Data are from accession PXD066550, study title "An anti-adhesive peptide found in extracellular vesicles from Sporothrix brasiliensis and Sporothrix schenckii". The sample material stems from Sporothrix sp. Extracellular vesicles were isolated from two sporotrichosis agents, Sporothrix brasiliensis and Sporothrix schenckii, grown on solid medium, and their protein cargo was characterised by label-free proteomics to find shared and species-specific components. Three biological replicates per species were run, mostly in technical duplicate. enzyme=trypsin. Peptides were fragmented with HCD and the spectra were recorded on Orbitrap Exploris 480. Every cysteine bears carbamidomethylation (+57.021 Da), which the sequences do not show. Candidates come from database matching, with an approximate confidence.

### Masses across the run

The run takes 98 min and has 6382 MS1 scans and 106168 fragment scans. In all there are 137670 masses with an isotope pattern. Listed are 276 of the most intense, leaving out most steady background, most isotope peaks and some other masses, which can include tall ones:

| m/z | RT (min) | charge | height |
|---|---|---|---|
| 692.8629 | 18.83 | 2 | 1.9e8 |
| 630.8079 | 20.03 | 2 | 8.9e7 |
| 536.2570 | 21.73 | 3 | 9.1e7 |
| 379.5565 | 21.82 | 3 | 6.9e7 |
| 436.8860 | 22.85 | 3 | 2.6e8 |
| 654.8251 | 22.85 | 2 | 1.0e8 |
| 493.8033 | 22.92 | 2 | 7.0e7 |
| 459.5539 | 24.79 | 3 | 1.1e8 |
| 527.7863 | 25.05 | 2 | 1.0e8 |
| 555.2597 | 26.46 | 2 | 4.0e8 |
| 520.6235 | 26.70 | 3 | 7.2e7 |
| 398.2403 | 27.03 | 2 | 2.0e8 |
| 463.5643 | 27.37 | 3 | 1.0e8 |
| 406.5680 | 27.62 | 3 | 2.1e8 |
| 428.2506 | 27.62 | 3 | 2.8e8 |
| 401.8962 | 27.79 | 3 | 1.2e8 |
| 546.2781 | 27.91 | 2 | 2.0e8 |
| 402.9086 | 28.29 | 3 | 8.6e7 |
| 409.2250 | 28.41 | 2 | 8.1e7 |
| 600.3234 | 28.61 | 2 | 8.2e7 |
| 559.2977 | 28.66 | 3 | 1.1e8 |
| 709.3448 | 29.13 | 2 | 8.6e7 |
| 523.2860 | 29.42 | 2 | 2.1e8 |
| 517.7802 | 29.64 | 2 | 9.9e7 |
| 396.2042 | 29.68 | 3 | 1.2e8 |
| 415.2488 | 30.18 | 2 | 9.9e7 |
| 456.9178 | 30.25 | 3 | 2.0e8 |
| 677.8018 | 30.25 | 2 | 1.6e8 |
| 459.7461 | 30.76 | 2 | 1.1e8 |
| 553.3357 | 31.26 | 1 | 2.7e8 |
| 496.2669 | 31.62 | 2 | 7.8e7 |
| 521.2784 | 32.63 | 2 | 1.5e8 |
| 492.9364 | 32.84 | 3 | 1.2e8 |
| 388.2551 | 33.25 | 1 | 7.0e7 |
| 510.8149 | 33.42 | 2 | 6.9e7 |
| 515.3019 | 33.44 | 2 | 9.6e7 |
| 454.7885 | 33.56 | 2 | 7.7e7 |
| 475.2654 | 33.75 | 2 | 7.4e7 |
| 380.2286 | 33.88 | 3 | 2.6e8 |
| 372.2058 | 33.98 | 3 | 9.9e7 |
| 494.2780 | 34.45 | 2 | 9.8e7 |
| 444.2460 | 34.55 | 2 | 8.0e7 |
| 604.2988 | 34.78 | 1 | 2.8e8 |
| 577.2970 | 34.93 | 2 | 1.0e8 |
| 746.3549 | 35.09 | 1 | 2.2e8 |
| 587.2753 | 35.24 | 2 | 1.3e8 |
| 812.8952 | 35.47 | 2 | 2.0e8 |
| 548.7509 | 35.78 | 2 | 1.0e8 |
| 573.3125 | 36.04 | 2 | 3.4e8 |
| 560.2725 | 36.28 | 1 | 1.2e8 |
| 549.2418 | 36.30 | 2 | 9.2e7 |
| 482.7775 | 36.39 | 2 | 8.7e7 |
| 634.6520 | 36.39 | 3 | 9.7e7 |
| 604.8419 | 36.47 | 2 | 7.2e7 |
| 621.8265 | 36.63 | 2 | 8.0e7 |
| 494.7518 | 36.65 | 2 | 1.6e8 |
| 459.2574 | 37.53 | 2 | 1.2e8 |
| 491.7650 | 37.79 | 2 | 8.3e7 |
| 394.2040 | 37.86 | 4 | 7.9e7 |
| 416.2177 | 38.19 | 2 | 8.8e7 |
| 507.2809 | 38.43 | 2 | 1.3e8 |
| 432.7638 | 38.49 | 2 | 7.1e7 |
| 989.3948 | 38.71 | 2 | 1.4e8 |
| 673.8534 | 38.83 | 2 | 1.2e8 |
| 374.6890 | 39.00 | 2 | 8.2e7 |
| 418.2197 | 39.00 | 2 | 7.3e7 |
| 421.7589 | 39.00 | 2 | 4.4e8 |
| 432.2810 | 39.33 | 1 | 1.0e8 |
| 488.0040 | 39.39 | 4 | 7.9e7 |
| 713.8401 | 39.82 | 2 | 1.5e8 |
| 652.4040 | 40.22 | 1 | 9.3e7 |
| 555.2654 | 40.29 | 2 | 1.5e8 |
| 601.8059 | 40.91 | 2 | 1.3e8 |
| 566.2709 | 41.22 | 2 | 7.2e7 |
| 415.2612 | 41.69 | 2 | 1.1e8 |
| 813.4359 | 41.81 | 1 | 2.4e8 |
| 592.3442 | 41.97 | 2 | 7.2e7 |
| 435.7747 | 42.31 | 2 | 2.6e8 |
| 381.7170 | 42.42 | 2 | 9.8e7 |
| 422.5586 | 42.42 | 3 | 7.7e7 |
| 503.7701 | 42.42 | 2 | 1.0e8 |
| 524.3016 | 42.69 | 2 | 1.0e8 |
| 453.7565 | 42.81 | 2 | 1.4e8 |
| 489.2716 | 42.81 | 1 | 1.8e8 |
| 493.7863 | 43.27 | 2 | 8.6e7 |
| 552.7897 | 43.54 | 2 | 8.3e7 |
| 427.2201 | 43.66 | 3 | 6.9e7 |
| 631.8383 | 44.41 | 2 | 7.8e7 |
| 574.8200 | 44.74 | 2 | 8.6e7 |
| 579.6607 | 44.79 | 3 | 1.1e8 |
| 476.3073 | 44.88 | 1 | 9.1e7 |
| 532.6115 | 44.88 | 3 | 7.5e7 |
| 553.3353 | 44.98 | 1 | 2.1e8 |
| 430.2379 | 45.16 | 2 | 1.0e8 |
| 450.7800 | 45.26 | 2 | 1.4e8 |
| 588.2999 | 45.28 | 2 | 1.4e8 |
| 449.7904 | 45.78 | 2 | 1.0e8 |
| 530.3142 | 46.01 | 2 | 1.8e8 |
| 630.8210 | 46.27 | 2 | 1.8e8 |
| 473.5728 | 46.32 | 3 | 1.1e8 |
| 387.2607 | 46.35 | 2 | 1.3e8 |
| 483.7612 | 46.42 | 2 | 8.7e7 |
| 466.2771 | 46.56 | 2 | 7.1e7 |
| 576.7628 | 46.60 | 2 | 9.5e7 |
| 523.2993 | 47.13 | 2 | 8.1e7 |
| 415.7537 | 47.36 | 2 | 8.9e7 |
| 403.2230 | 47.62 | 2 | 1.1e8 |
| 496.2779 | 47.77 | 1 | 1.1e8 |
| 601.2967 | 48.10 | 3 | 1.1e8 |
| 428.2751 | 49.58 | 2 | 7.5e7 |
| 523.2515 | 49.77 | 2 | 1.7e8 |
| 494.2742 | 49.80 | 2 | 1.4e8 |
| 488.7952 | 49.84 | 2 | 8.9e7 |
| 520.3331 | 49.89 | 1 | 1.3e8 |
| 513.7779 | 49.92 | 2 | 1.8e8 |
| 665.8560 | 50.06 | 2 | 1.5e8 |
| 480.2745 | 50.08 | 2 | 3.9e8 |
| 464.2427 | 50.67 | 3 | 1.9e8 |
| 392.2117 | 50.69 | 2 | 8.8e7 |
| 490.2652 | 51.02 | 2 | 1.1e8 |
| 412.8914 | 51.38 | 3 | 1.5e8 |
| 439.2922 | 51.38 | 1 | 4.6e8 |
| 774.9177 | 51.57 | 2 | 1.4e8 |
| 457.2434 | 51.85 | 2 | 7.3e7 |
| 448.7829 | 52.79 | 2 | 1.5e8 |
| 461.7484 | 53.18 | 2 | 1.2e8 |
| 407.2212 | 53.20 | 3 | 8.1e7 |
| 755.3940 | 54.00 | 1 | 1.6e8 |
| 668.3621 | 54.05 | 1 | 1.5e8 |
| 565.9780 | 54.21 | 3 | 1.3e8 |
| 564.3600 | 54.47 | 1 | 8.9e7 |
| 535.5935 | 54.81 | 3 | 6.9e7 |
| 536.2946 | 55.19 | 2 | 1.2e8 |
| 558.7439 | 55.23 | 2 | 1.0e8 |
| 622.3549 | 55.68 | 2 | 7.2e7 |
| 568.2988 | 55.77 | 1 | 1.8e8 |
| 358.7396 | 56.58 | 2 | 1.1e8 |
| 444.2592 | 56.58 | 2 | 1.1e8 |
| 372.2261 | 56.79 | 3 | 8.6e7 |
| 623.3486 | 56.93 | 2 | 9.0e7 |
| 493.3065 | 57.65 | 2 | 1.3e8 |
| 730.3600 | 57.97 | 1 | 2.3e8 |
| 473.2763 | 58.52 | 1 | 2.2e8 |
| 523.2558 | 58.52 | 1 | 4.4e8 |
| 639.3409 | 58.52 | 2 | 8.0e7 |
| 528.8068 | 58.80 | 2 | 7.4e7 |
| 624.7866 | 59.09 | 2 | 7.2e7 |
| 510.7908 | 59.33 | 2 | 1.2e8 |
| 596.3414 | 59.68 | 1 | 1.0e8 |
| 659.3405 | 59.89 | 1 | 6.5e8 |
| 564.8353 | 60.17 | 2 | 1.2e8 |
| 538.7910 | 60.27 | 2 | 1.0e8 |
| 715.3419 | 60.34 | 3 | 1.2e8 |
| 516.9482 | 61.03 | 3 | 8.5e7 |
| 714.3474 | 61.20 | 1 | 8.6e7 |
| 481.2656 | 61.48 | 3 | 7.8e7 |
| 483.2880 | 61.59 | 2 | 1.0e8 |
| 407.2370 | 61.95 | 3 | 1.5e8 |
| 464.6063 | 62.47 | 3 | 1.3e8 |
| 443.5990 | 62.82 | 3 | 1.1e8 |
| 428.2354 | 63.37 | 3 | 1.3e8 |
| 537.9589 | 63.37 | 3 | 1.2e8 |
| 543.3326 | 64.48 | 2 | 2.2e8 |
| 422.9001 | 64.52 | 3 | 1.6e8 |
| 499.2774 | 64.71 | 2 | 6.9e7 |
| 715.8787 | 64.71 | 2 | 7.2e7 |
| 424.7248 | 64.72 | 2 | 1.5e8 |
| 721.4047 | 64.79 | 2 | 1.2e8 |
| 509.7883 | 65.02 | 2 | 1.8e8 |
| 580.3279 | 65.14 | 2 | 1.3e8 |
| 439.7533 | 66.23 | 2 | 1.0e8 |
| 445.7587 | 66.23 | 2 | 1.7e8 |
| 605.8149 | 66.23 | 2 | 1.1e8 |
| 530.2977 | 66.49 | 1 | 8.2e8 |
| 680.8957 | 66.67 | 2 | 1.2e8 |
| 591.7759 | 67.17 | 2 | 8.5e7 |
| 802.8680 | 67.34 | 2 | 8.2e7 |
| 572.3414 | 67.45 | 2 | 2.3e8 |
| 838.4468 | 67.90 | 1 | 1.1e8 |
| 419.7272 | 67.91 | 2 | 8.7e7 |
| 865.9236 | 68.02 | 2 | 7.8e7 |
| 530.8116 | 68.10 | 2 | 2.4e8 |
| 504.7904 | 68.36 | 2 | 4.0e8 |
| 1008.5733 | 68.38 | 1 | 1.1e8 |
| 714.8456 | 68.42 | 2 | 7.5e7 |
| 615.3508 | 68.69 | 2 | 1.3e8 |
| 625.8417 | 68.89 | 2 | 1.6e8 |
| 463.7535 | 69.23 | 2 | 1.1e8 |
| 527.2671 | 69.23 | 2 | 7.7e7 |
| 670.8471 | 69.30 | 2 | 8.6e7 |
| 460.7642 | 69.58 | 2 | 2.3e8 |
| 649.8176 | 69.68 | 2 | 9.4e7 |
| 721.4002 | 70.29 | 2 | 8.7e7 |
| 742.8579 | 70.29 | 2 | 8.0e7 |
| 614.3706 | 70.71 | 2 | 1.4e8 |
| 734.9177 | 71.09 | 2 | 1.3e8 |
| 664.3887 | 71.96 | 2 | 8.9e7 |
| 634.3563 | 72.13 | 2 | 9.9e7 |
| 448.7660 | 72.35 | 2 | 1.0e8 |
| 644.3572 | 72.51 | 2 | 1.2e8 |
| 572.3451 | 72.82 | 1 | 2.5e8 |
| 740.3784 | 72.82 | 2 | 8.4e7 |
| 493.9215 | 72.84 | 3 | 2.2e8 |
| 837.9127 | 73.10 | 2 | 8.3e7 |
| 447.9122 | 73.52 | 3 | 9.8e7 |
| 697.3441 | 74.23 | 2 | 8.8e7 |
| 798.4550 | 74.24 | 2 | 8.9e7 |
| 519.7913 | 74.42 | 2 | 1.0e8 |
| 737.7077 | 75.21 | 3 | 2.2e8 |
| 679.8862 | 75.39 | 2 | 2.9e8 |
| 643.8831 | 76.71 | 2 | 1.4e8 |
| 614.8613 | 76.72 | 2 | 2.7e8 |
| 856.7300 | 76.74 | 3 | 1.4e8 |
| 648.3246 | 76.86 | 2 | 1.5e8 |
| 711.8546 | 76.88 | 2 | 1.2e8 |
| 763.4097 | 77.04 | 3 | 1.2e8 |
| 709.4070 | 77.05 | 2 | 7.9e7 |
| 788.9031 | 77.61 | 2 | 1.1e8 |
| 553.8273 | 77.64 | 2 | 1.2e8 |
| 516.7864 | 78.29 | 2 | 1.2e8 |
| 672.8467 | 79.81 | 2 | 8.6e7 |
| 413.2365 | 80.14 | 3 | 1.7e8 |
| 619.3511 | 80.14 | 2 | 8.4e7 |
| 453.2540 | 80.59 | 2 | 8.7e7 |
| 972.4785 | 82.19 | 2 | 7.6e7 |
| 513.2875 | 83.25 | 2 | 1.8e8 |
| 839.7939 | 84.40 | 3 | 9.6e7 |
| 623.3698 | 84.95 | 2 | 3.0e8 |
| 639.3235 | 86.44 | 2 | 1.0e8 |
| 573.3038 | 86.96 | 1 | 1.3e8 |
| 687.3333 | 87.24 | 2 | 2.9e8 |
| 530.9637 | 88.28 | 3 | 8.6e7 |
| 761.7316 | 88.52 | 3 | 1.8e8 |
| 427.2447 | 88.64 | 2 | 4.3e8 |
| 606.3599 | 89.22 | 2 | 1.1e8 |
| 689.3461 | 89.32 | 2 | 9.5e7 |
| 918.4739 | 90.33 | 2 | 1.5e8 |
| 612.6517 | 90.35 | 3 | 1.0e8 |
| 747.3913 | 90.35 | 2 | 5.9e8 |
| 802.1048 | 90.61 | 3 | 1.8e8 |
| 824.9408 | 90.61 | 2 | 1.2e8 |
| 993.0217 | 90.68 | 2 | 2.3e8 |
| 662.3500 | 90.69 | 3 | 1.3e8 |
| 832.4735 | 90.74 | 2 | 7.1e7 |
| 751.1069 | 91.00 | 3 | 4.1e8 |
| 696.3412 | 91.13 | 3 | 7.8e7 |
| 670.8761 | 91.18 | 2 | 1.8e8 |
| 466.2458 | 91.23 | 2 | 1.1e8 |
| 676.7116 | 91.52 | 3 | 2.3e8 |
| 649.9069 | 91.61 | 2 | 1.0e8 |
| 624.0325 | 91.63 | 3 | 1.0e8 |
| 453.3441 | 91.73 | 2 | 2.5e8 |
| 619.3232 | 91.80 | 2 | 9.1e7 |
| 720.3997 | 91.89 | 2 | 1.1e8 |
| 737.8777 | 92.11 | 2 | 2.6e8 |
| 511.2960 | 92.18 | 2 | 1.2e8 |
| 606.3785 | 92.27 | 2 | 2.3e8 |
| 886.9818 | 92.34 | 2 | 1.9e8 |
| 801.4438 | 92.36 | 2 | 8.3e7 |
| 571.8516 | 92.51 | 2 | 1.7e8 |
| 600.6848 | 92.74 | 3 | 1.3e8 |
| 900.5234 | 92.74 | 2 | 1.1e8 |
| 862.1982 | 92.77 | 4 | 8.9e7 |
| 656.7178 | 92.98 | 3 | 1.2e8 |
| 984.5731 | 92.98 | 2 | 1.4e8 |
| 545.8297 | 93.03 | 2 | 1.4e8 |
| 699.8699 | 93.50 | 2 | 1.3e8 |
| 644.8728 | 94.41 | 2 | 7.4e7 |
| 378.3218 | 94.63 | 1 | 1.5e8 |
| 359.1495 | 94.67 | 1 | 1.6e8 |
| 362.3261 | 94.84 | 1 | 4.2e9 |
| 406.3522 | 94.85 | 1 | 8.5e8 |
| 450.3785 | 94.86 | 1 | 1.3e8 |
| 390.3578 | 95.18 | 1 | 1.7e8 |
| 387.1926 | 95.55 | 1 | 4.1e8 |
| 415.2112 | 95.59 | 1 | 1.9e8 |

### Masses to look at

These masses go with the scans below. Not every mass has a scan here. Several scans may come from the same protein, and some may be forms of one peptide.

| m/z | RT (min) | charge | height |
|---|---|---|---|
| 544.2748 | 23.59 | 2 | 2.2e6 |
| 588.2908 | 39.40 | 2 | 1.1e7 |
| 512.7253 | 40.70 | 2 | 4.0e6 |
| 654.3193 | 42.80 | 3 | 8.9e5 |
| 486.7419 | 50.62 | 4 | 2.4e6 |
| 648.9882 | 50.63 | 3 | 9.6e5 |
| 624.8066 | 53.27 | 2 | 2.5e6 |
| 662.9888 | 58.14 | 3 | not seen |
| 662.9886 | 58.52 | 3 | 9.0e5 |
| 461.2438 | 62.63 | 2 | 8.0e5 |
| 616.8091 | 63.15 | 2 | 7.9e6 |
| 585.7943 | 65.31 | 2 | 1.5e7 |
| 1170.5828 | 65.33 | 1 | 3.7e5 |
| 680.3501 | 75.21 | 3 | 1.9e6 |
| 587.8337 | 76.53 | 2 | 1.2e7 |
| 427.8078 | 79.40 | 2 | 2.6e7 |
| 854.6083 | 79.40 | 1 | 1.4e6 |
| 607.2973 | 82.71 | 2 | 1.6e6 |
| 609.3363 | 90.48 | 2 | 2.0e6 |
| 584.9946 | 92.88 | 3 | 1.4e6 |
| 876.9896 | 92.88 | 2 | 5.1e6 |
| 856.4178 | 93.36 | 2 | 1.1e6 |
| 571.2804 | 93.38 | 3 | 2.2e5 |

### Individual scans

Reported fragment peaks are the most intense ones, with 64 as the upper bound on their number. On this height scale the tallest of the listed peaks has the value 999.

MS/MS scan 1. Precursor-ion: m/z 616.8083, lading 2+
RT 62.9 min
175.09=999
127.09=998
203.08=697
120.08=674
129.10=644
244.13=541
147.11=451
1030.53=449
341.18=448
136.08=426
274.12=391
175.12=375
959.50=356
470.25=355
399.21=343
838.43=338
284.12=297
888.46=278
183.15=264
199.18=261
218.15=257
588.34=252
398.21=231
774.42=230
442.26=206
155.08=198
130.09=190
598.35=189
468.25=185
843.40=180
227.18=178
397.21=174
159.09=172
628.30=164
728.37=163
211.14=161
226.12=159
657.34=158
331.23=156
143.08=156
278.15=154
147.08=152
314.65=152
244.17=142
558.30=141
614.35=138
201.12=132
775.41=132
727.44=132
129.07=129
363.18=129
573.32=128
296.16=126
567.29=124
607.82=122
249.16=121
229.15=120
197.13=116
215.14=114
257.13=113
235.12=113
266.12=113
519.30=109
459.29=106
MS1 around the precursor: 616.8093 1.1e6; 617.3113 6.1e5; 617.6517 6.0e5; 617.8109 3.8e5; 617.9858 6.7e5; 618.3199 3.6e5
Peak annotations: 129.10 is y1-H2O+, 130.09 is y1-NH3+, 147.11 is y1+, 159.09 is Imm-W, 175.09 is a2+, 201.12 is y2-NH3+, 203.08 is b2+, 218.15 is y2+, 257.13 is internal AAN, 274.12 is b3+, 331.23 is y3+, 459.29 is y4+, 588.34 is y5+, 774.42 is y6+, 888.46 is y7+, 959.50 is y8+, 1030.53 is y9+
Candidates, best first:
1. AMAANWEQLAK	0.99

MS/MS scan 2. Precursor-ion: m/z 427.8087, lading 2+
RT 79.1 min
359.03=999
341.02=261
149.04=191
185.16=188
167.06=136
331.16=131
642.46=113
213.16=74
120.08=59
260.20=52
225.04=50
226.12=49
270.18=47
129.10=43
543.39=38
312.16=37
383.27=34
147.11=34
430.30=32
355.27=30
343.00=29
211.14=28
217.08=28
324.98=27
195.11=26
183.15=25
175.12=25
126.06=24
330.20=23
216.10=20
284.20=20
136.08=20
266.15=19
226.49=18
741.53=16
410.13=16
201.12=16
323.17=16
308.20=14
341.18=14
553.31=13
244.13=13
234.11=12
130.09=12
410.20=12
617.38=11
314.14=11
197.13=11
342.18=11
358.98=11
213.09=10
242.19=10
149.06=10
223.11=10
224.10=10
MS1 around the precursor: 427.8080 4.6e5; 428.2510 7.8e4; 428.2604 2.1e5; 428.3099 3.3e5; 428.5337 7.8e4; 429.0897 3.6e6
Peak annotations: 129.10 is y1-H2O+, 130.09 is y1-NH3+, 147.11 is y1+, 185.16 is a2+, 213.16 is b2+, 242.19 is y2-H2O+, 260.20 is y2+, 355.27 is y3-H2O+, 430.30 is y4+, 543.39 is y5+, 642.46 is y6+, 741.53 is y7+
Candidates, best first:
1. LVVLGILK	0.99

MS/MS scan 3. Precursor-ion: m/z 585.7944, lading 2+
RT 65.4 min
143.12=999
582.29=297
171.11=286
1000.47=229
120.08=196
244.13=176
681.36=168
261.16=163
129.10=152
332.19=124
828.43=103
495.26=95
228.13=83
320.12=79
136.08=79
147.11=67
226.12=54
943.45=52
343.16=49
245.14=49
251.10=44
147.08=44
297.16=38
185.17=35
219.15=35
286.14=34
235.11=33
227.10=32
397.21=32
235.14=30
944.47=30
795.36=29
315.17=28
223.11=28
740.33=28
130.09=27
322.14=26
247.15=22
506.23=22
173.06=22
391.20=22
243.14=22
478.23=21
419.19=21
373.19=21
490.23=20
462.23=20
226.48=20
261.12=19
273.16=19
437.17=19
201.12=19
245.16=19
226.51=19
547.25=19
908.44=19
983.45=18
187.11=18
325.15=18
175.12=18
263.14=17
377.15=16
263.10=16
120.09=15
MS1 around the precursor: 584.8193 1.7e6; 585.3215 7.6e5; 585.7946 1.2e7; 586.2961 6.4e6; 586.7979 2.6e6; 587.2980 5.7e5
Peak annotations: 120.08 is Imm-F, 129.10 is y1-H2O+, 130.09 is y1-NH3+, 136.08 is Imm-Y, 143.12 is a2+, 147.11 is y1+, 171.11 is b2+, 173.06 is internal GD, 187.11 is internal VS, 219.15 is internal FV-CO, 223.11 is internal SY-CO, 228.13 is b3+, 235.11 is internal YA, 243.14 is y2-H2O+, 244.13 is y2-NH3+, 247.15 is internal FV, 251.10 is internal SY, 261.16 is y2+, 263.10 is internal DF, 286.14 is internal LGD, 315.17 is y3-NH3+, 320.12 is internal GDF, 322.14 is internal SYA, 325.15 is b4-H2O+, 332.19 is y3+, 343.16 is b4+, 419.19 is internal GDFV, 462.23 is a5+, 478.23 is y4-NH3+, 490.23 is b5+, 495.26 is y4+, 582.29 is y5+, 681.36 is y6+, 828.43 is y7+, 943.45 is y8+, 983.45 is y9-NH3+, 1000.47 is y9+
Candidates, best first:
1. GLGDFVSYANK	0.99

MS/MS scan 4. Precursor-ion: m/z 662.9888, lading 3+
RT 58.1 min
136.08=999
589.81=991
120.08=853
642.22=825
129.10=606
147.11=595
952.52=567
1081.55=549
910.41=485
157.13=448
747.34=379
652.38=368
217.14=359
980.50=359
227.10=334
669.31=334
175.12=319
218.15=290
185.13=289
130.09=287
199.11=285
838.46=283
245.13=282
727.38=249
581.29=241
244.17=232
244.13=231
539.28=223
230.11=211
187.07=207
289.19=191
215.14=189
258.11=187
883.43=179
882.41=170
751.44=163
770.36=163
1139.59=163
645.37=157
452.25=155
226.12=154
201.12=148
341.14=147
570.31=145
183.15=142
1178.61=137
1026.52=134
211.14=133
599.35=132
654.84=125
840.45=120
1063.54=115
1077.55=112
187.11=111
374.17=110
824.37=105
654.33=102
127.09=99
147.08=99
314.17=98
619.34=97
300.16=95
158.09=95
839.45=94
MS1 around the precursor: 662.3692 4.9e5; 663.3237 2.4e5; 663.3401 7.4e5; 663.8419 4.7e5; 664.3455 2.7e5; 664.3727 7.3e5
Peak annotations: no ion series assigned
Candidates, best first: no confident match

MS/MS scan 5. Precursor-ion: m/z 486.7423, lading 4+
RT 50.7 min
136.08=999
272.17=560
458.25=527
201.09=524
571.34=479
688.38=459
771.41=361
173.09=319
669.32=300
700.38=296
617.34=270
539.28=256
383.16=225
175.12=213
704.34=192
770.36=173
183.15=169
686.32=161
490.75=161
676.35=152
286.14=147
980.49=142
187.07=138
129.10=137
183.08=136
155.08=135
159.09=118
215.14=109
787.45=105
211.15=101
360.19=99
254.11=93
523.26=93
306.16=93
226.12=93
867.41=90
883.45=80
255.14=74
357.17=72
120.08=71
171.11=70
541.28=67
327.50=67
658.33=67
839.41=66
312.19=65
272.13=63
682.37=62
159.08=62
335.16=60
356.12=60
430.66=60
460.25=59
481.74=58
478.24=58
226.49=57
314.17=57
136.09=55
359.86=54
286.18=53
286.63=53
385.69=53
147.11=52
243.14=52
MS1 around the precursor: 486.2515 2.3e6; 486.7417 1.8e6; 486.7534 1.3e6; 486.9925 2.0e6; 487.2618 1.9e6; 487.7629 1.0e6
Peak annotations: 136.08 is Imm-Y, 159.08 is a2+, 175.12 is y1+, 187.07 is b2+, 286.63 is y4++, 306.16 is y2+, 312.19 is internal PLT, 327.50 is y8+++, 335.16 is y5++, 359.86 is y9+++, 385.69 is y6++, 481.74 is y8-H2O++, 490.75 is y8++, 523.26 is b5-H2O+, 539.28 is y9++, 541.28 is b5+, 669.32 is y5+, 686.32 is b6-H2O+, 704.34 is b6+, 770.36 is y6+, 839.41 is a7+, 867.41 is b7+, 883.45 is y7+, 980.49 is y8+
Candidates, best first:
1. EGRPTYYPPLTPHEMR	0.99
Probable co-eluting peptide: ADVAMPTLR, 2+, precursor 487.26. Ions: 286.14 is b3+, 617.34 is y5+, 688.38 is y6+, 787.45 is y7+

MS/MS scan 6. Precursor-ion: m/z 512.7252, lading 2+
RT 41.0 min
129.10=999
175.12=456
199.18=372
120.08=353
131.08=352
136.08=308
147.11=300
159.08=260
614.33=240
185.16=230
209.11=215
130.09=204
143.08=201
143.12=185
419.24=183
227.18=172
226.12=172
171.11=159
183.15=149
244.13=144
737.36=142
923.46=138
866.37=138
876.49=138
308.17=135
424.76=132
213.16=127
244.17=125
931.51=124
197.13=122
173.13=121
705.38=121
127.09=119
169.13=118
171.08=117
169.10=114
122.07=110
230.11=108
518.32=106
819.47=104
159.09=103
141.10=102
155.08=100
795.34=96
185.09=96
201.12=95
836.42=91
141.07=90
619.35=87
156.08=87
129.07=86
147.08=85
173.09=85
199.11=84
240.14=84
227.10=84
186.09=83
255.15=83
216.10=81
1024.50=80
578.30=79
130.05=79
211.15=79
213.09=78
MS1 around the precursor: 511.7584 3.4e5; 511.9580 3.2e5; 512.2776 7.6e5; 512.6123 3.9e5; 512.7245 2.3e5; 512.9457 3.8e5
Peak annotations: 129.10 is y1-H2O+, 130.09 is y1-NH3+, 131.08 is a2+, 141.07 is b2-H2O+, 147.11 is y1+, 159.08 is b2+, 159.09 is Imm-W, 230.11 is b3+, 244.13 is y2-H2O+, 795.34 is y6+, 866.37 is y7+
Candidates, best first:
1. SAASEWMDK	0.90

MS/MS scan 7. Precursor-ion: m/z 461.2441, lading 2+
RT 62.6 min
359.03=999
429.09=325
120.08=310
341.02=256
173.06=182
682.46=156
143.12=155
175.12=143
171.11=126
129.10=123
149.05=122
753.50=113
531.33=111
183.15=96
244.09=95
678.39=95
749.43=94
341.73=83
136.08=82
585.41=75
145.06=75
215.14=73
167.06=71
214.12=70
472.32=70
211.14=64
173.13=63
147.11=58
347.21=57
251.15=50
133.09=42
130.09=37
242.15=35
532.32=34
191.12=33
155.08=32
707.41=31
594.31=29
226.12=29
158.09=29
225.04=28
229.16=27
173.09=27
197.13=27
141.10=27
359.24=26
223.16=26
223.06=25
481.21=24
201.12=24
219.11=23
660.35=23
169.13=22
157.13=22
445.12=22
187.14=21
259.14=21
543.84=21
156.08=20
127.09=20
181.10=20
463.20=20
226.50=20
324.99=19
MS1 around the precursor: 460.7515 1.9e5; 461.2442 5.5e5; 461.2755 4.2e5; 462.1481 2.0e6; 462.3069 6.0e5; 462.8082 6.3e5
Peak annotations: 120.08 is Imm-F, 145.06 is a1+, 158.09 is y1-NH3+, 173.06 is b1+, 175.12 is y1+, 244.09 is b2+, 259.14 is y2-NH3+, 347.21 is y3+, 531.33 is y5+, 678.39 is y6+, 749.43 is y7+
Candidates, best first:
1. [Carbamyl]-EAFAIATR	0.90

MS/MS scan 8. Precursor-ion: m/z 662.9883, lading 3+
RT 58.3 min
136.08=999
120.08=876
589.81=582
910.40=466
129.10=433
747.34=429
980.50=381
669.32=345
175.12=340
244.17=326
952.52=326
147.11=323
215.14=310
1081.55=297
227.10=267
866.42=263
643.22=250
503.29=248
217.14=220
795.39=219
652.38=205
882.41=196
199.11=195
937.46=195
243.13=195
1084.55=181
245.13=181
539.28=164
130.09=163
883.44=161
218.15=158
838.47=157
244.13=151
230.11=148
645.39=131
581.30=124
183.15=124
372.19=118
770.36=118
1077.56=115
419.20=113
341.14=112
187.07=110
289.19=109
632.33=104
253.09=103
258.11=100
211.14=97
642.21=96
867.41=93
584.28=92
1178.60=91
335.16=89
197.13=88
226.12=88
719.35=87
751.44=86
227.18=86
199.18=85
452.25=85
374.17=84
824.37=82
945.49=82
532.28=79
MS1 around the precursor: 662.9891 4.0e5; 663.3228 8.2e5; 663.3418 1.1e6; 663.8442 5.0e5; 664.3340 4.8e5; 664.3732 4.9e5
Peak annotations: 136.08 is Imm-Y, 175.12 is y1+, 335.16 is y5++, 374.17 is b6++, 539.28 is y9++, 584.28 is b5+, 669.32 is y5+, 719.35 is a6+, 747.34 is b6+, 770.36 is y6+, 866.42 is y7-NH3+, 882.41 is a7+, 883.44 is y7+, 910.40 is b7+, 980.50 is y8+, 1077.56 is y9+
Candidates, best first:
1. [Carbamyl]-EGRPTYYPPLTPHEMR	0.40

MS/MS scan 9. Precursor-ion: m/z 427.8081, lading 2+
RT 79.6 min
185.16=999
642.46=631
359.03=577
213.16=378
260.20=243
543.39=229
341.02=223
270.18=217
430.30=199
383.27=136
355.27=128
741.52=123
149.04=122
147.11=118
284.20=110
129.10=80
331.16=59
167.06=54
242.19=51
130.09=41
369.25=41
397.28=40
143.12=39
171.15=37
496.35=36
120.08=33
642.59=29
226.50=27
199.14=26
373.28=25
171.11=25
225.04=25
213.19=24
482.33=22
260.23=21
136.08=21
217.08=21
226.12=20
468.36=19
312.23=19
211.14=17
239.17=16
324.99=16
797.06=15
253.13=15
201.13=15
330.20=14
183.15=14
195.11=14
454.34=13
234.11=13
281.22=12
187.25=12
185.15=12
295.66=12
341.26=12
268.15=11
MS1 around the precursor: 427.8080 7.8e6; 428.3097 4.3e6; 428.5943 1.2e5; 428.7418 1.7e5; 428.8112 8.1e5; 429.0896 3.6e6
Same precursor as scan 2. Recurring here: scan 2's b2+, y1+, y2+, y4+, y5+, y6+ and y7+.
Peak annotations: 129.10 is y1-H2O+, 130.09 is y1-NH3+, 143.12 is internal LG-CO, 147.11 is y1+, 171.11 is internal LG, 171.15 is internal VV-CO, 185.16 is a2+, 199.14 is internal VV, 213.16 is b2+, 242.19 is y2-H2O+, 260.20 is y2+, 270.18 is internal VLG, 284.20 is internal LGI, 312.23 is b3+, 355.27 is y3-H2O+, 369.25 is internal VVLG, 373.28 is y3+, 383.27 is internal VLGI, 397.28 is internal LGIL, 430.30 is y4+, 454.34 is a5+, 482.33 is b5+, 543.39 is y5+, 642.46 is y6+, 741.52 is y7+
Candidates, best first:
1. LVVLGILK	0.99

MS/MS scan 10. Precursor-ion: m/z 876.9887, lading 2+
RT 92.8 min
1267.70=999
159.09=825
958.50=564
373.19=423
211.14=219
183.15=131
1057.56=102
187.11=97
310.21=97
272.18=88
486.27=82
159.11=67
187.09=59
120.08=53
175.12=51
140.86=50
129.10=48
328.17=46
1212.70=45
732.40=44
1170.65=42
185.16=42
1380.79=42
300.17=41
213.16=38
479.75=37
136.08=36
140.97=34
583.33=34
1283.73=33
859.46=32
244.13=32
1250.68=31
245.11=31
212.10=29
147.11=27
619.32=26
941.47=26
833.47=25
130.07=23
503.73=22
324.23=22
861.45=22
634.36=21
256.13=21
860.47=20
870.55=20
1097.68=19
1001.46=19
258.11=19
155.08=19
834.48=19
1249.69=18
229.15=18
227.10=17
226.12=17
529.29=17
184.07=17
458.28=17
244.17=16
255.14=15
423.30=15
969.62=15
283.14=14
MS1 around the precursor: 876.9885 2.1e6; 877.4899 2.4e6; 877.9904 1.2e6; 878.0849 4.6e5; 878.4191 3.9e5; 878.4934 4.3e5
Peak annotations: 159.09 is Imm-W, 159.11 is a2+, 175.12 is y1+, 183.15 is internal LP-CO, 185.16 is internal IV-CO, 187.11 is b2+, 211.14 is internal LP, 213.16 is internal IV, 227.10 is internal PE, 272.18 is internal WL-CO, 300.17 is internal WL, 310.21 is internal PIV, 324.23 is internal LPI, 373.19 is b3+, 423.30 is internal LPIV, 479.75 is y9++, 486.27 is b4+, 529.29 is y10++, 583.33 is b5+, 619.32 is y6+, 634.36 is y12++, 732.40 is y7+, 833.47 is y15++, 861.45 is y8+, 941.47 is y9-NH3+, 958.50 is y9+, 1057.56 is y10+, 1170.65 is y11+, 1249.69 is y12-H2O+, 1250.68 is y12-NH3+, 1267.70 is y12+, 1380.79 is y13+
Candidates, best first:
1. SVWLPIVPELTASNAR	0.99

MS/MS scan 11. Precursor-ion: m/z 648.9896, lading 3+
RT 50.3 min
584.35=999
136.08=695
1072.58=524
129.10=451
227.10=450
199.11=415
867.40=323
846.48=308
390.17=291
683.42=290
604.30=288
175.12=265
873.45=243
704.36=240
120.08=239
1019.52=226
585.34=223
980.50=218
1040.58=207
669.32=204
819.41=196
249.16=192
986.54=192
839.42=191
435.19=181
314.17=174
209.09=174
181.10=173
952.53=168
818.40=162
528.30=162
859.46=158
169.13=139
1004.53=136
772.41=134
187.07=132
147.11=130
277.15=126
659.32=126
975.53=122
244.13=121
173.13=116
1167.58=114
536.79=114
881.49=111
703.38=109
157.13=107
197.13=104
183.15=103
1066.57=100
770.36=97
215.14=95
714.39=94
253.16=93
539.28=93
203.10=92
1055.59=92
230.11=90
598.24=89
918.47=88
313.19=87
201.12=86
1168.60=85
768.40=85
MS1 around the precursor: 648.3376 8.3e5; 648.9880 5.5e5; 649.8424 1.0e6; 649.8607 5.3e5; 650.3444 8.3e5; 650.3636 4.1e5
Peak annotations: 136.08 is Imm-Y, 175.12 is y1+, 187.07 is b2+, 539.28 is y9++, 669.32 is y5+, 770.36 is y6+, 867.40 is b7+, 980.50 is y8+
Candidates, best first:
1. EGRPTYYPPLTPHEMR as its M+1 isotope	0.70

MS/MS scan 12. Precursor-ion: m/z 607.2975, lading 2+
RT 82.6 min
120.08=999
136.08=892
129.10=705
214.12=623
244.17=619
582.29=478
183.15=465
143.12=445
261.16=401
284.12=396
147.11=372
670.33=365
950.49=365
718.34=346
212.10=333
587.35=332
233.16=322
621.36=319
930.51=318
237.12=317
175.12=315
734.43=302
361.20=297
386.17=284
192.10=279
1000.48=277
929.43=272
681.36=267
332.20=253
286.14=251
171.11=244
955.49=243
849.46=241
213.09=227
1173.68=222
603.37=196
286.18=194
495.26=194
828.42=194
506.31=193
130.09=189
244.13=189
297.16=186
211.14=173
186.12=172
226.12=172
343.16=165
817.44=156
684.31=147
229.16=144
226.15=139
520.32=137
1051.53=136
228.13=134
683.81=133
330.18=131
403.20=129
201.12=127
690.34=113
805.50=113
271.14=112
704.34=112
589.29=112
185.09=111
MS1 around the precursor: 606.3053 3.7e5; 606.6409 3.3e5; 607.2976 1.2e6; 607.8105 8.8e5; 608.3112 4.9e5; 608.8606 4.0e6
Compared with scan 3, this peptide measures about 43.01 Da heavier. Recurring here: that scan's y1+, y2+, y3+, y4+, y5+, y6+, y7+ and y9+. Moved by the same mass: scan 3's b2+ to 214.12, b3+ to 271.14, b4+ to 386.17.
Peak annotations: 120.08 is Imm-F, 129.10 is y1-H2O+, 130.09 is y1-NH3+, 136.08 is Imm-Y, 147.11 is y1+, 186.12 is a2+, 214.12 is b2+, 244.13 is y2-NH3+, 261.16 is y2+, 271.14 is b3+, 286.14 is internal LGD, 332.20 is y3+, 386.17 is b4+, 495.26 is y4+, 582.29 is y5+, 681.36 is y6+, 828.42 is y7+, 1000.48 is y9+
Candidates, best first:
1. [Carbamyl]-GLGDFVSYANK	0.85

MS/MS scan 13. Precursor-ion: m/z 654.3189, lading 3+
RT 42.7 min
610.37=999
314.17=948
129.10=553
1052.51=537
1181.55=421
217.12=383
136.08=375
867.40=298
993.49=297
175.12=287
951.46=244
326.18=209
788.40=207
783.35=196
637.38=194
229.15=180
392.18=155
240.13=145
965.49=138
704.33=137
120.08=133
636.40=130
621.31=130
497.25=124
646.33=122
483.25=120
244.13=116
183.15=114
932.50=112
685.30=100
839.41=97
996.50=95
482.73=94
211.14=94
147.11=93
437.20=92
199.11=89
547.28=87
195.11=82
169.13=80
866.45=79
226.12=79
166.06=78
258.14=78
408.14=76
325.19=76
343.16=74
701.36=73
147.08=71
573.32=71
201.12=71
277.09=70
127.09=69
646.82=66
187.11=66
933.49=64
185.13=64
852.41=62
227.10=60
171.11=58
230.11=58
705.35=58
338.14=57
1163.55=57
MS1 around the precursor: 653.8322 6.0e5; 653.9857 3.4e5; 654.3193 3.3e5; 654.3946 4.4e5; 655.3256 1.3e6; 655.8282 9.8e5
Peak annotations: 136.08 is Imm-Y, 175.12 is y1+, 343.16 is y5++, 482.73 is b8++, 547.28 is y9++, 621.31 is y5-CH4SO+, 685.30 is y5+, 704.33 is b6+, 839.41 is a7+, 867.40 is b7+, 932.50 is y8-CH4SO+, 996.50 is y8+
Candidates, best first:
1. EGRPTYYPPLTPHEM[Oxidation]R as its M+1 isotope	0.40

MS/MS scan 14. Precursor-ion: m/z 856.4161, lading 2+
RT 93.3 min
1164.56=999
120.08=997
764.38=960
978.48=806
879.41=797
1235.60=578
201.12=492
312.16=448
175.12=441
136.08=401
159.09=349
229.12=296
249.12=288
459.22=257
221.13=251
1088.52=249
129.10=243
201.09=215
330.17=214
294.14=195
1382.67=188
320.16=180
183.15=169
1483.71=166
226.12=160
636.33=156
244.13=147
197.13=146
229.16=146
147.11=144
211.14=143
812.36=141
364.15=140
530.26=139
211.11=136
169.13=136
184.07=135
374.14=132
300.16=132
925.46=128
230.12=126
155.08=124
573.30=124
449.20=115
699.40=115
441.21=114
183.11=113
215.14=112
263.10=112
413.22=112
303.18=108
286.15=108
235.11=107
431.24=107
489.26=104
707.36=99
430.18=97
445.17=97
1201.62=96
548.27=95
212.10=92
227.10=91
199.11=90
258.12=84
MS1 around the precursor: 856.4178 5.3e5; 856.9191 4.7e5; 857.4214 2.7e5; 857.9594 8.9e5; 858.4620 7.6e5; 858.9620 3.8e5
Peak annotations: 120.08 is Imm-F, 159.09 is Imm-W, 175.12 is y1+, 201.12 is a2+, 211.11 is b2-H2O+, 221.13 is internal TF-CO, 229.12 is b2+, 249.12 is internal TF, 258.12 is internal AW, 303.18 is y2+, 312.16 is b3-H2O+, 320.16 is internal TFA, 330.17 is b3+, 459.22 is b4-H2O+, 530.26 is b5-H2O+, 548.27 is b5+, 636.33 is y4+, 707.36 is y5+, 764.38 is y6+, 879.41 is y7+, 978.48 is y8+, 1164.56 is y9+, 1235.60 is y10+, 1382.67 is y11+, 1483.71 is y12+
Candidates, best first:
1. EVTFAWVDGAFWQR	0.99

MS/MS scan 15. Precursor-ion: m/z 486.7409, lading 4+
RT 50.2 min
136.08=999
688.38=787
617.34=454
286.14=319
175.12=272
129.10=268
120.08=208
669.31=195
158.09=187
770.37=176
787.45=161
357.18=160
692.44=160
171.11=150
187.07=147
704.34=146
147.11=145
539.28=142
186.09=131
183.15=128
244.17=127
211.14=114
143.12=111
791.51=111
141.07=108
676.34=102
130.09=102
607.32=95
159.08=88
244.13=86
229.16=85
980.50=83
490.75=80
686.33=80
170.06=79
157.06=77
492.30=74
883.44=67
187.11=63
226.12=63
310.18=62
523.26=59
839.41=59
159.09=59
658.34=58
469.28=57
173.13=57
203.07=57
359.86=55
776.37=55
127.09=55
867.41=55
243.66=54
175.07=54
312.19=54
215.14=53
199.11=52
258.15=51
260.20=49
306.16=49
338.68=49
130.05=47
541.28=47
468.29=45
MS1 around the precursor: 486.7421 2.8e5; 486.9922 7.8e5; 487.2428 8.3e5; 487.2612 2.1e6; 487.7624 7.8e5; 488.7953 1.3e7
The same precursor as scan 5. Recurring here: that scan's y2+, y5+, y6+, y7+, y8+, y8++, y9++ and y9+++.
Peak annotations: 136.08 is Imm-Y, 158.09 is y1-NH3+, 159.08 is a2+, 175.12 is y1+, 187.07 is b2+, 306.16 is y2+, 312.19 is internal PLT, 359.86 is y9+++, 490.75 is y8++, 523.26 is b5-H2O+, 539.28 is y9++, 541.28 is b5+, 669.31 is y5+, 676.34 is a6+, 686.33 is b6-H2O+, 704.34 is b6+, 770.37 is y6+, 839.41 is a7+, 867.41 is b7+, 883.44 is y7+, 980.50 is y8+
Candidates, best first:
1. EGRPTYYPPLTPHEMR	0.99
Probable co-eluting peptide: ADVAMPTLR, 2+, precursor 487.26. Ions: 286.14 is b3+, 357.18 is b4+, 617.34 is y5+, 688.38 is y6+, 787.45 is y7+

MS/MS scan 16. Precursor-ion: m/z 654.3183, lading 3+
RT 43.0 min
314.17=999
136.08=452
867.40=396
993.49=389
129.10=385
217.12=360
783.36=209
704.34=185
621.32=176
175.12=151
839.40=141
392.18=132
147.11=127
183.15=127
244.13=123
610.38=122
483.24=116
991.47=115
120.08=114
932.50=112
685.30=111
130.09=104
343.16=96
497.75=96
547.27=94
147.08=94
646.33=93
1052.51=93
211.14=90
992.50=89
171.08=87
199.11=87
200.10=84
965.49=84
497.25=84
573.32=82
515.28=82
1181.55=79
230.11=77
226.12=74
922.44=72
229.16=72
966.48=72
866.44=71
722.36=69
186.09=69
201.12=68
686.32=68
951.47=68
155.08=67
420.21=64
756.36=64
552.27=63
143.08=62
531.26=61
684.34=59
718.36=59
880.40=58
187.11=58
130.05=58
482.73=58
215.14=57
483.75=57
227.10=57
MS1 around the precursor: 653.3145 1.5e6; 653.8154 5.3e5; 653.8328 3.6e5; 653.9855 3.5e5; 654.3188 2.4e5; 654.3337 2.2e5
Peak annotations: 136.08 is Imm-Y, 175.12 is y1+, 343.16 is y5++, 482.73 is b8++, 515.28 is y9-CH4SO++, 531.26 is b9++, 547.27 is y9++, 621.32 is y5-CH4SO+, 685.30 is y5+, 686.32 is b6-H2O+, 704.34 is b6+, 722.36 is y6-CH4SO+, 839.40 is a7+, 867.40 is b7+, 932.50 is y8-CH4SO+
Candidates, best first:
1. EGRPTYYPPLTPHEM[Oxidation]R as its M+1 isotope	0.50

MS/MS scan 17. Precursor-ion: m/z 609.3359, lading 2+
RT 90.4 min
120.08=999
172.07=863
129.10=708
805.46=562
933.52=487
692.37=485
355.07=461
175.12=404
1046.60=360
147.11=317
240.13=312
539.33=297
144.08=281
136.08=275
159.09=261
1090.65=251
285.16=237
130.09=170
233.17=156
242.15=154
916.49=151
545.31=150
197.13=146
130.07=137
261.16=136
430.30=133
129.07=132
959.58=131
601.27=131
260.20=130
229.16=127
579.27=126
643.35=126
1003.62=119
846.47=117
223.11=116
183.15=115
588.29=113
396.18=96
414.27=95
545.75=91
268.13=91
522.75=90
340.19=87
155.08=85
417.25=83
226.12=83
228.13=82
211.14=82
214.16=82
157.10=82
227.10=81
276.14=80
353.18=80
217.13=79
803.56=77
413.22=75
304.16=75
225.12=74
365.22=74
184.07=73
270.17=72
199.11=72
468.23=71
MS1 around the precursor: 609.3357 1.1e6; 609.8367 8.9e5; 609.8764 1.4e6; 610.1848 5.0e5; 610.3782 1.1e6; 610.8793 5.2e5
Peak annotations: 120.08 is Imm-F, 144.08 is a1+, 172.07 is b1+, 175.12 is y1+, 214.16 is internal IQ-CO, 233.17 is internal LF-CO, 242.15 is internal IQ, 261.16 is internal LF, 268.13 is b2-NH3+, 276.14 is internal FQ, 285.16 is b2+, 304.16 is y2+, 396.18 is b3-NH3+, 413.22 is b3+, 545.31 is y4+, 692.37 is y5+, 805.46 is y6+, 916.49 is y7-NH3+, 933.52 is y7+, 1046.60 is y8+
Candidates, best first:
1. [Carbamyl]-QIQLFQLER	0.85

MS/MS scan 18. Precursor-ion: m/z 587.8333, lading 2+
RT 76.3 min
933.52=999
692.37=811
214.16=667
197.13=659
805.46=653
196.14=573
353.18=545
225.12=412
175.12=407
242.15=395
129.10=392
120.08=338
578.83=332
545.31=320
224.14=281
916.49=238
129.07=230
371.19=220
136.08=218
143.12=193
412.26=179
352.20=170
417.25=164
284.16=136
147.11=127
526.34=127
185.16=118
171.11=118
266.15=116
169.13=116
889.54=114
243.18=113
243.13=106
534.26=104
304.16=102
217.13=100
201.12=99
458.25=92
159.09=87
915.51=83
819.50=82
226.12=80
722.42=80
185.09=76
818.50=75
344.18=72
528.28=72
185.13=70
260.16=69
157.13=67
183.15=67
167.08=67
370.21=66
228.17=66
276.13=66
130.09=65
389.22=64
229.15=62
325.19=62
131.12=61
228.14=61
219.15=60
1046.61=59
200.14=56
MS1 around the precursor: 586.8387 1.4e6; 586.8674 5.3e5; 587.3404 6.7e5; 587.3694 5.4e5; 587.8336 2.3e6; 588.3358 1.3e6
Relative to scan 17, the neutral mass is about 43.01 Da lighter. The peaks in common include that scan's y1+, y2+, y4+, y5+, y6+ and y7+. Moved by the same mass: that scan's b2+ to 242.15, b3+ to 370.21.
Peak annotations: 120.08 is Imm-F, 175.12 is y1+, 214.16 is a2+, 224.14 is b2-H2O+, 225.12 is b2-NH3+, 226.12 is b2-NH3+ isotope, 242.15 is b2+, 276.13 is internal FQ, 304.16 is y2+, 352.20 is b3-H2O+, 353.18 is b3-NH3+, 370.21 is b3+, 371.19 is internal QLE, 389.22 is internal QLF, 417.25 is y3+, 458.25 is y7-H2O++, 528.28 is y4-NH3+, 545.31 is y4+, 578.83 is precursor-H2O++, 692.37 is y5+, 805.46 is y6+, 915.51 is y7-H2O+, 916.49 is y7-NH3+, 933.52 is y7+
Candidates, best first:
1. QIQLFQLER	0.99

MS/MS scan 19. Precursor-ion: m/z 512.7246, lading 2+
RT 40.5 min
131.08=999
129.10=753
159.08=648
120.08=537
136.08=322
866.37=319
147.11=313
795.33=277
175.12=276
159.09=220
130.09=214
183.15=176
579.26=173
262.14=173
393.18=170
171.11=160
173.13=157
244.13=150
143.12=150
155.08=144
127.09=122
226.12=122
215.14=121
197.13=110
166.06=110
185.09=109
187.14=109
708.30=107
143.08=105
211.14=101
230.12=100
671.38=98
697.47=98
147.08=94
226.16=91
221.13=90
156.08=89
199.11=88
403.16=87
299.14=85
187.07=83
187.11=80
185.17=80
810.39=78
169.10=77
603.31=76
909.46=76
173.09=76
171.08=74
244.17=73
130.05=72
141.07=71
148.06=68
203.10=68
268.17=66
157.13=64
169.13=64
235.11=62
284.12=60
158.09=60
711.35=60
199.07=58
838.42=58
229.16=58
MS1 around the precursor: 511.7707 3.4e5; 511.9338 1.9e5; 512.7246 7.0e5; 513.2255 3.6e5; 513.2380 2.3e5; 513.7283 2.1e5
Same precursor as scan 6. Shared peaks include scan 6's b2+, b3+, y1+, y6+ and y7+.
Peak annotations: 129.10 is y1-H2O+, 130.09 is y1-NH3+, 131.08 is a2+, 141.07 is b2-H2O+, 143.08 is internal AA, 147.11 is y1+, 159.08 is b2+, 159.09 is Imm-W, 230.12 is b3+, 244.13 is y2-H2O+, 262.14 is y2+, 393.18 is y3+, 403.16 is internal SEW, 579.26 is y4+, 708.30 is y5+, 795.33 is y6+, 866.37 is y7+
Candidates, best first:
1. SAASEWMDK	0.99

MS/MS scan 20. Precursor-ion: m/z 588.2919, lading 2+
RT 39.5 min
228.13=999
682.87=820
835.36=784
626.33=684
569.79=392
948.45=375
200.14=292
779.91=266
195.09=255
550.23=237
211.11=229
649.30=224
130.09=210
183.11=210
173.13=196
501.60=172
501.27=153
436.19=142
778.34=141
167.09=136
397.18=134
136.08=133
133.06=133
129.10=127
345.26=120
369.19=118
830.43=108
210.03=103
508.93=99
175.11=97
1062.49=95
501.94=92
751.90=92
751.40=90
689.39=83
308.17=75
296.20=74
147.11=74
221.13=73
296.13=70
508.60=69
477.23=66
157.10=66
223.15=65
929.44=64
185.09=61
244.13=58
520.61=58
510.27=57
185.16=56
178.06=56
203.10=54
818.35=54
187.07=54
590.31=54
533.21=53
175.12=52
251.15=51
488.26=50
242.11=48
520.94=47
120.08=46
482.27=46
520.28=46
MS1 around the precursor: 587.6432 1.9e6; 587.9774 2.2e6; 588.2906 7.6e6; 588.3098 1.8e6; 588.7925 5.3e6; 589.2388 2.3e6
Peak annotations: 129.10 is y1-H2O+, 130.09 is y1-NH3+, 147.11 is y1+, 200.14 is a2+, 211.11 is b2-NH3+, 228.13 is b2+, 436.19 is y3+, 533.21 is y4-NH3+, 550.23 is y4+, 649.30 is y5+, 778.34 is y6+, 835.36 is y7+, 948.45 is y8+, 1062.49 is y9+
Candidates, best first:
1. LNIGEVNCEK	0.99

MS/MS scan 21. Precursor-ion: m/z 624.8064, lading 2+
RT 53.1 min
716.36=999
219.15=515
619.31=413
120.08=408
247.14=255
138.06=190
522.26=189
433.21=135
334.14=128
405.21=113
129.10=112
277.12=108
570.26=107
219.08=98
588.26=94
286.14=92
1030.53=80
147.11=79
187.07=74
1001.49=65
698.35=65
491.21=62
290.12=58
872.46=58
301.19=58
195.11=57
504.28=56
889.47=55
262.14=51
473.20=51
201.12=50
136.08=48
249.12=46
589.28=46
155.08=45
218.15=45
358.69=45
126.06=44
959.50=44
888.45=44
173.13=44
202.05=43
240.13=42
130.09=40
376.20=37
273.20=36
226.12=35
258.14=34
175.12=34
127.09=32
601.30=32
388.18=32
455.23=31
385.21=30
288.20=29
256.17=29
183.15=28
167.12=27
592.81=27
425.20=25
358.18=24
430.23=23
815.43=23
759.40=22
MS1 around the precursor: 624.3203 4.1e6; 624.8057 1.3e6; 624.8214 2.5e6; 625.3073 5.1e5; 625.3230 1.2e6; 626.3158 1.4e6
Compared with scan 1, this peptide measures about 16.00 Da heavier. The peaks in common include that scan's y1+, y2+, y7+, y8+ and y9+. Shifted by that mass: scan 1's b2+ to 219.08, b3+ to 290.12.
Peak annotations: 129.10 is y1-H2O+, 130.09 is y1-NH3+, 147.11 is y1+, 155.08 is b2-CH4SO+, 201.12 is y2-NH3+, 218.15 is y2+, 219.08 is b2+, 226.12 is b3-CH4SO+, 290.12 is b3+, 589.28 is y10++, 592.81 is precursor-CH4SO++, 888.45 is y7+, 959.50 is y8+, 1030.53 is y9+
Candidates, best first:
1. AM[Oxidation]AANWEQLAK	0.90
Probable co-eluting peptide: VFEGVPPPYDK, 2+, precursor 624.32. Ions: 247.14 is b2+, 262.14 is y2+, 425.20 is y3+, 433.21 is b4+, 522.26 is y4+, 619.31 is y5+, 716.36 is y6+, 815.43 is y7+, 1001.49 is y9+

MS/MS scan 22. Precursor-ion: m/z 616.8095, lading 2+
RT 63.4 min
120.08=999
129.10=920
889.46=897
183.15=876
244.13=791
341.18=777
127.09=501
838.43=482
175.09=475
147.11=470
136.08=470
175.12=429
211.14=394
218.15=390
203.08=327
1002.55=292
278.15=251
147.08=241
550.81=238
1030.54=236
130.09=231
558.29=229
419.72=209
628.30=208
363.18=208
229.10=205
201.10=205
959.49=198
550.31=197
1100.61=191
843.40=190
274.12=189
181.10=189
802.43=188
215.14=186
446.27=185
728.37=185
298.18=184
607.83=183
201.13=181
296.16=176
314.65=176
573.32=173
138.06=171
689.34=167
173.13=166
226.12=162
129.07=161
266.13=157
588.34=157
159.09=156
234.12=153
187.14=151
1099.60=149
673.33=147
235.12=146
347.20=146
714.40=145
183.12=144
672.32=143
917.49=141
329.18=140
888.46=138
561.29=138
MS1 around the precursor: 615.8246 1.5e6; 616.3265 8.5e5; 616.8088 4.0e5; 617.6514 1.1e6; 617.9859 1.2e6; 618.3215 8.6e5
The same precursor as scan 1. The peaks in common include that scan's b2+, b3+, y1+, y2+, y5+, y7+, y8+ and y9+.
Peak annotations: 129.10 is y1-H2O+, 130.09 is y1-NH3+, 147.11 is y1+, 159.09 is Imm-W, 175.09 is a2+, 201.13 is y2-NH3+, 203.08 is b2+, 218.15 is y2+, 274.12 is b3+, 588.34 is y5+, 888.46 is y7+, 959.49 is y8+, 1030.54 is y9+
Candidates, best first:
1. AMAANWEQLAK	0.99

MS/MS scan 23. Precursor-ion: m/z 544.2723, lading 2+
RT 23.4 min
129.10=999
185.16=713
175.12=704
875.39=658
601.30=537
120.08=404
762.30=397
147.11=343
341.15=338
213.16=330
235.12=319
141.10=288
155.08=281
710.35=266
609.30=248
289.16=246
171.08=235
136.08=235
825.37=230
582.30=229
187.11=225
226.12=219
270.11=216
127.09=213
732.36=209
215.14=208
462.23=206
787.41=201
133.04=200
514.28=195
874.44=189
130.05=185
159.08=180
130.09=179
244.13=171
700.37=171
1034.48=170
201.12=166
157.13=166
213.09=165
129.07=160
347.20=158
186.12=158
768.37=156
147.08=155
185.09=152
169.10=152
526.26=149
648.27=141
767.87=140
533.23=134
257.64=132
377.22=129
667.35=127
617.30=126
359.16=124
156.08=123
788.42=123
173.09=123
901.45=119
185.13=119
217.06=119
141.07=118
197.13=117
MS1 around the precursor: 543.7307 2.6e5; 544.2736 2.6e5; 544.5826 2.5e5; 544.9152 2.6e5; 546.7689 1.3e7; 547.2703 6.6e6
Peak annotations: 175.12 is y1+, 185.16 is a2+, 213.16 is b2+, 289.16 is y2+, 533.23 is y4+, 648.27 is y5+, 762.30 is y6+, 875.39 is y7+
Candidates, best first:
1. VIINDEDNR	0.90
Probable co-eluting peptide: HPDTFCSSVSHTTR, 3+, precursor 544.58. Ions: 235.12 is b2+, 377.22 is y3+, 601.30 is y5+, 787.41 is y7+, 874.44 is y8+, 1034.48 is y9+

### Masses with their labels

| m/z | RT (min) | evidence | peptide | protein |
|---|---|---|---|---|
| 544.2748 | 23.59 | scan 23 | VIINDEDNR | Thioredoxin domain-containing protein (A0ABP0BXR9) |
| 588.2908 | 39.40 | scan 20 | LNIGEVNCEK | Thioredoxin domain-containing protein (A0ABP0BXR9) |
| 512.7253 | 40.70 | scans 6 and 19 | SAASEWMDK | Thioredoxin domain-containing protein (A0ABP0BXR9) |
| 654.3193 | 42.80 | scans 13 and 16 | EGRPTYYPPLTPHEM[Oxidation]R as its M+1 isotope (only a guess) | Thioredoxin domain-containing protein (A0ABP0BXR9), if the peptide is right |
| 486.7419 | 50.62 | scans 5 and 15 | EGRPTYYPPLTPHEMR | Thioredoxin domain-containing protein (A0ABP0BXR9) |
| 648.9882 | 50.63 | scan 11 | EGRPTYYPPLTPHEMR as its M+1 isotope (uncertain) | Thioredoxin domain-containing protein (A0ABP0BXR9), if the peptide is right |
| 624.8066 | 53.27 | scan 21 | AM[Oxidation]AANWEQLAK | Thioredoxin domain-containing protein (A0ABP0BXR9) |
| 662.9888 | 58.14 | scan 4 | not assigned | - |
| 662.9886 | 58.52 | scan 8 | [Carbamyl]-EGRPTYYPPLTPHEMR (only a guess) | Thioredoxin domain-containing protein (A0ABP0BXR9), if the peptide is right |
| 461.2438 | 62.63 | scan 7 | [Carbamyl]-EAFAIATR | Thioredoxin domain-containing protein (A0ABP0BXR9) |
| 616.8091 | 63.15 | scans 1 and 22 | AMAANWEQLAK | Thioredoxin domain-containing protein (A0ABP0BXR9) |
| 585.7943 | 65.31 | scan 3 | GLGDFVSYANK | Thioredoxin domain-containing protein (A0ABP0BXR9) |
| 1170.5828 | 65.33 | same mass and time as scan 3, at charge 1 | GLGDFVSYANK | Thioredoxin domain-containing protein (A0ABP0BXR9) |
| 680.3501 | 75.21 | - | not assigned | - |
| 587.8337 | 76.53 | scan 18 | QIQLFQLER | Thioredoxin domain-containing protein (A0ABP0BXR9) |
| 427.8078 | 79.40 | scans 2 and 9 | LVVLGILK | Thioredoxin domain-containing protein (A0ABP0BXR9) |
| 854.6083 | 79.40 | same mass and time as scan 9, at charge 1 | LVVLGILK | Thioredoxin domain-containing protein (A0ABP0BXR9) |
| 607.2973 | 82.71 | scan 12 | [Carbamyl]-GLGDFVSYANK | Thioredoxin domain-containing protein (A0ABP0BXR9) |
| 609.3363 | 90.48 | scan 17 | [Carbamyl]-QIQLFQLER | Thioredoxin domain-containing protein (A0ABP0BXR9) |
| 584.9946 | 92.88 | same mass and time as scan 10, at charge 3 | SVWLPIVPELTASNAR | Thioredoxin domain-containing protein (A0ABP0BXR9) |
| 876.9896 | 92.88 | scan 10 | SVWLPIVPELTASNAR | Thioredoxin domain-containing protein (A0ABP0BXR9) |
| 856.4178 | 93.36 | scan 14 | EVTFAWVDGAFWQR | Thioredoxin domain-containing protein (A0ABP0BXR9) |
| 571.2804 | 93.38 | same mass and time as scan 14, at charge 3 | EVTFAWVDGAFWQR | Thioredoxin domain-containing protein (A0ABP0BXR9) |

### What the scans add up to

- Scans 1, 2, 3, 5, 6, 7, 9, 10, 12, 14, 15, 17, 18, 19, 20, 21, 22 and 23: 11 peptides of Thioredoxin domain-containing protein (SEUCBS140593_005585, A0ABP0BXR9, Sporothrix eucalyptigena). These scans cover residues 363-373, 379-388, 420-430, 511-526, 537-552, 559-566, 571-578, 582-599, 639-652 and 668-676 of its 785 residues. Scans 8, 11, 13 and 16 may belong here too.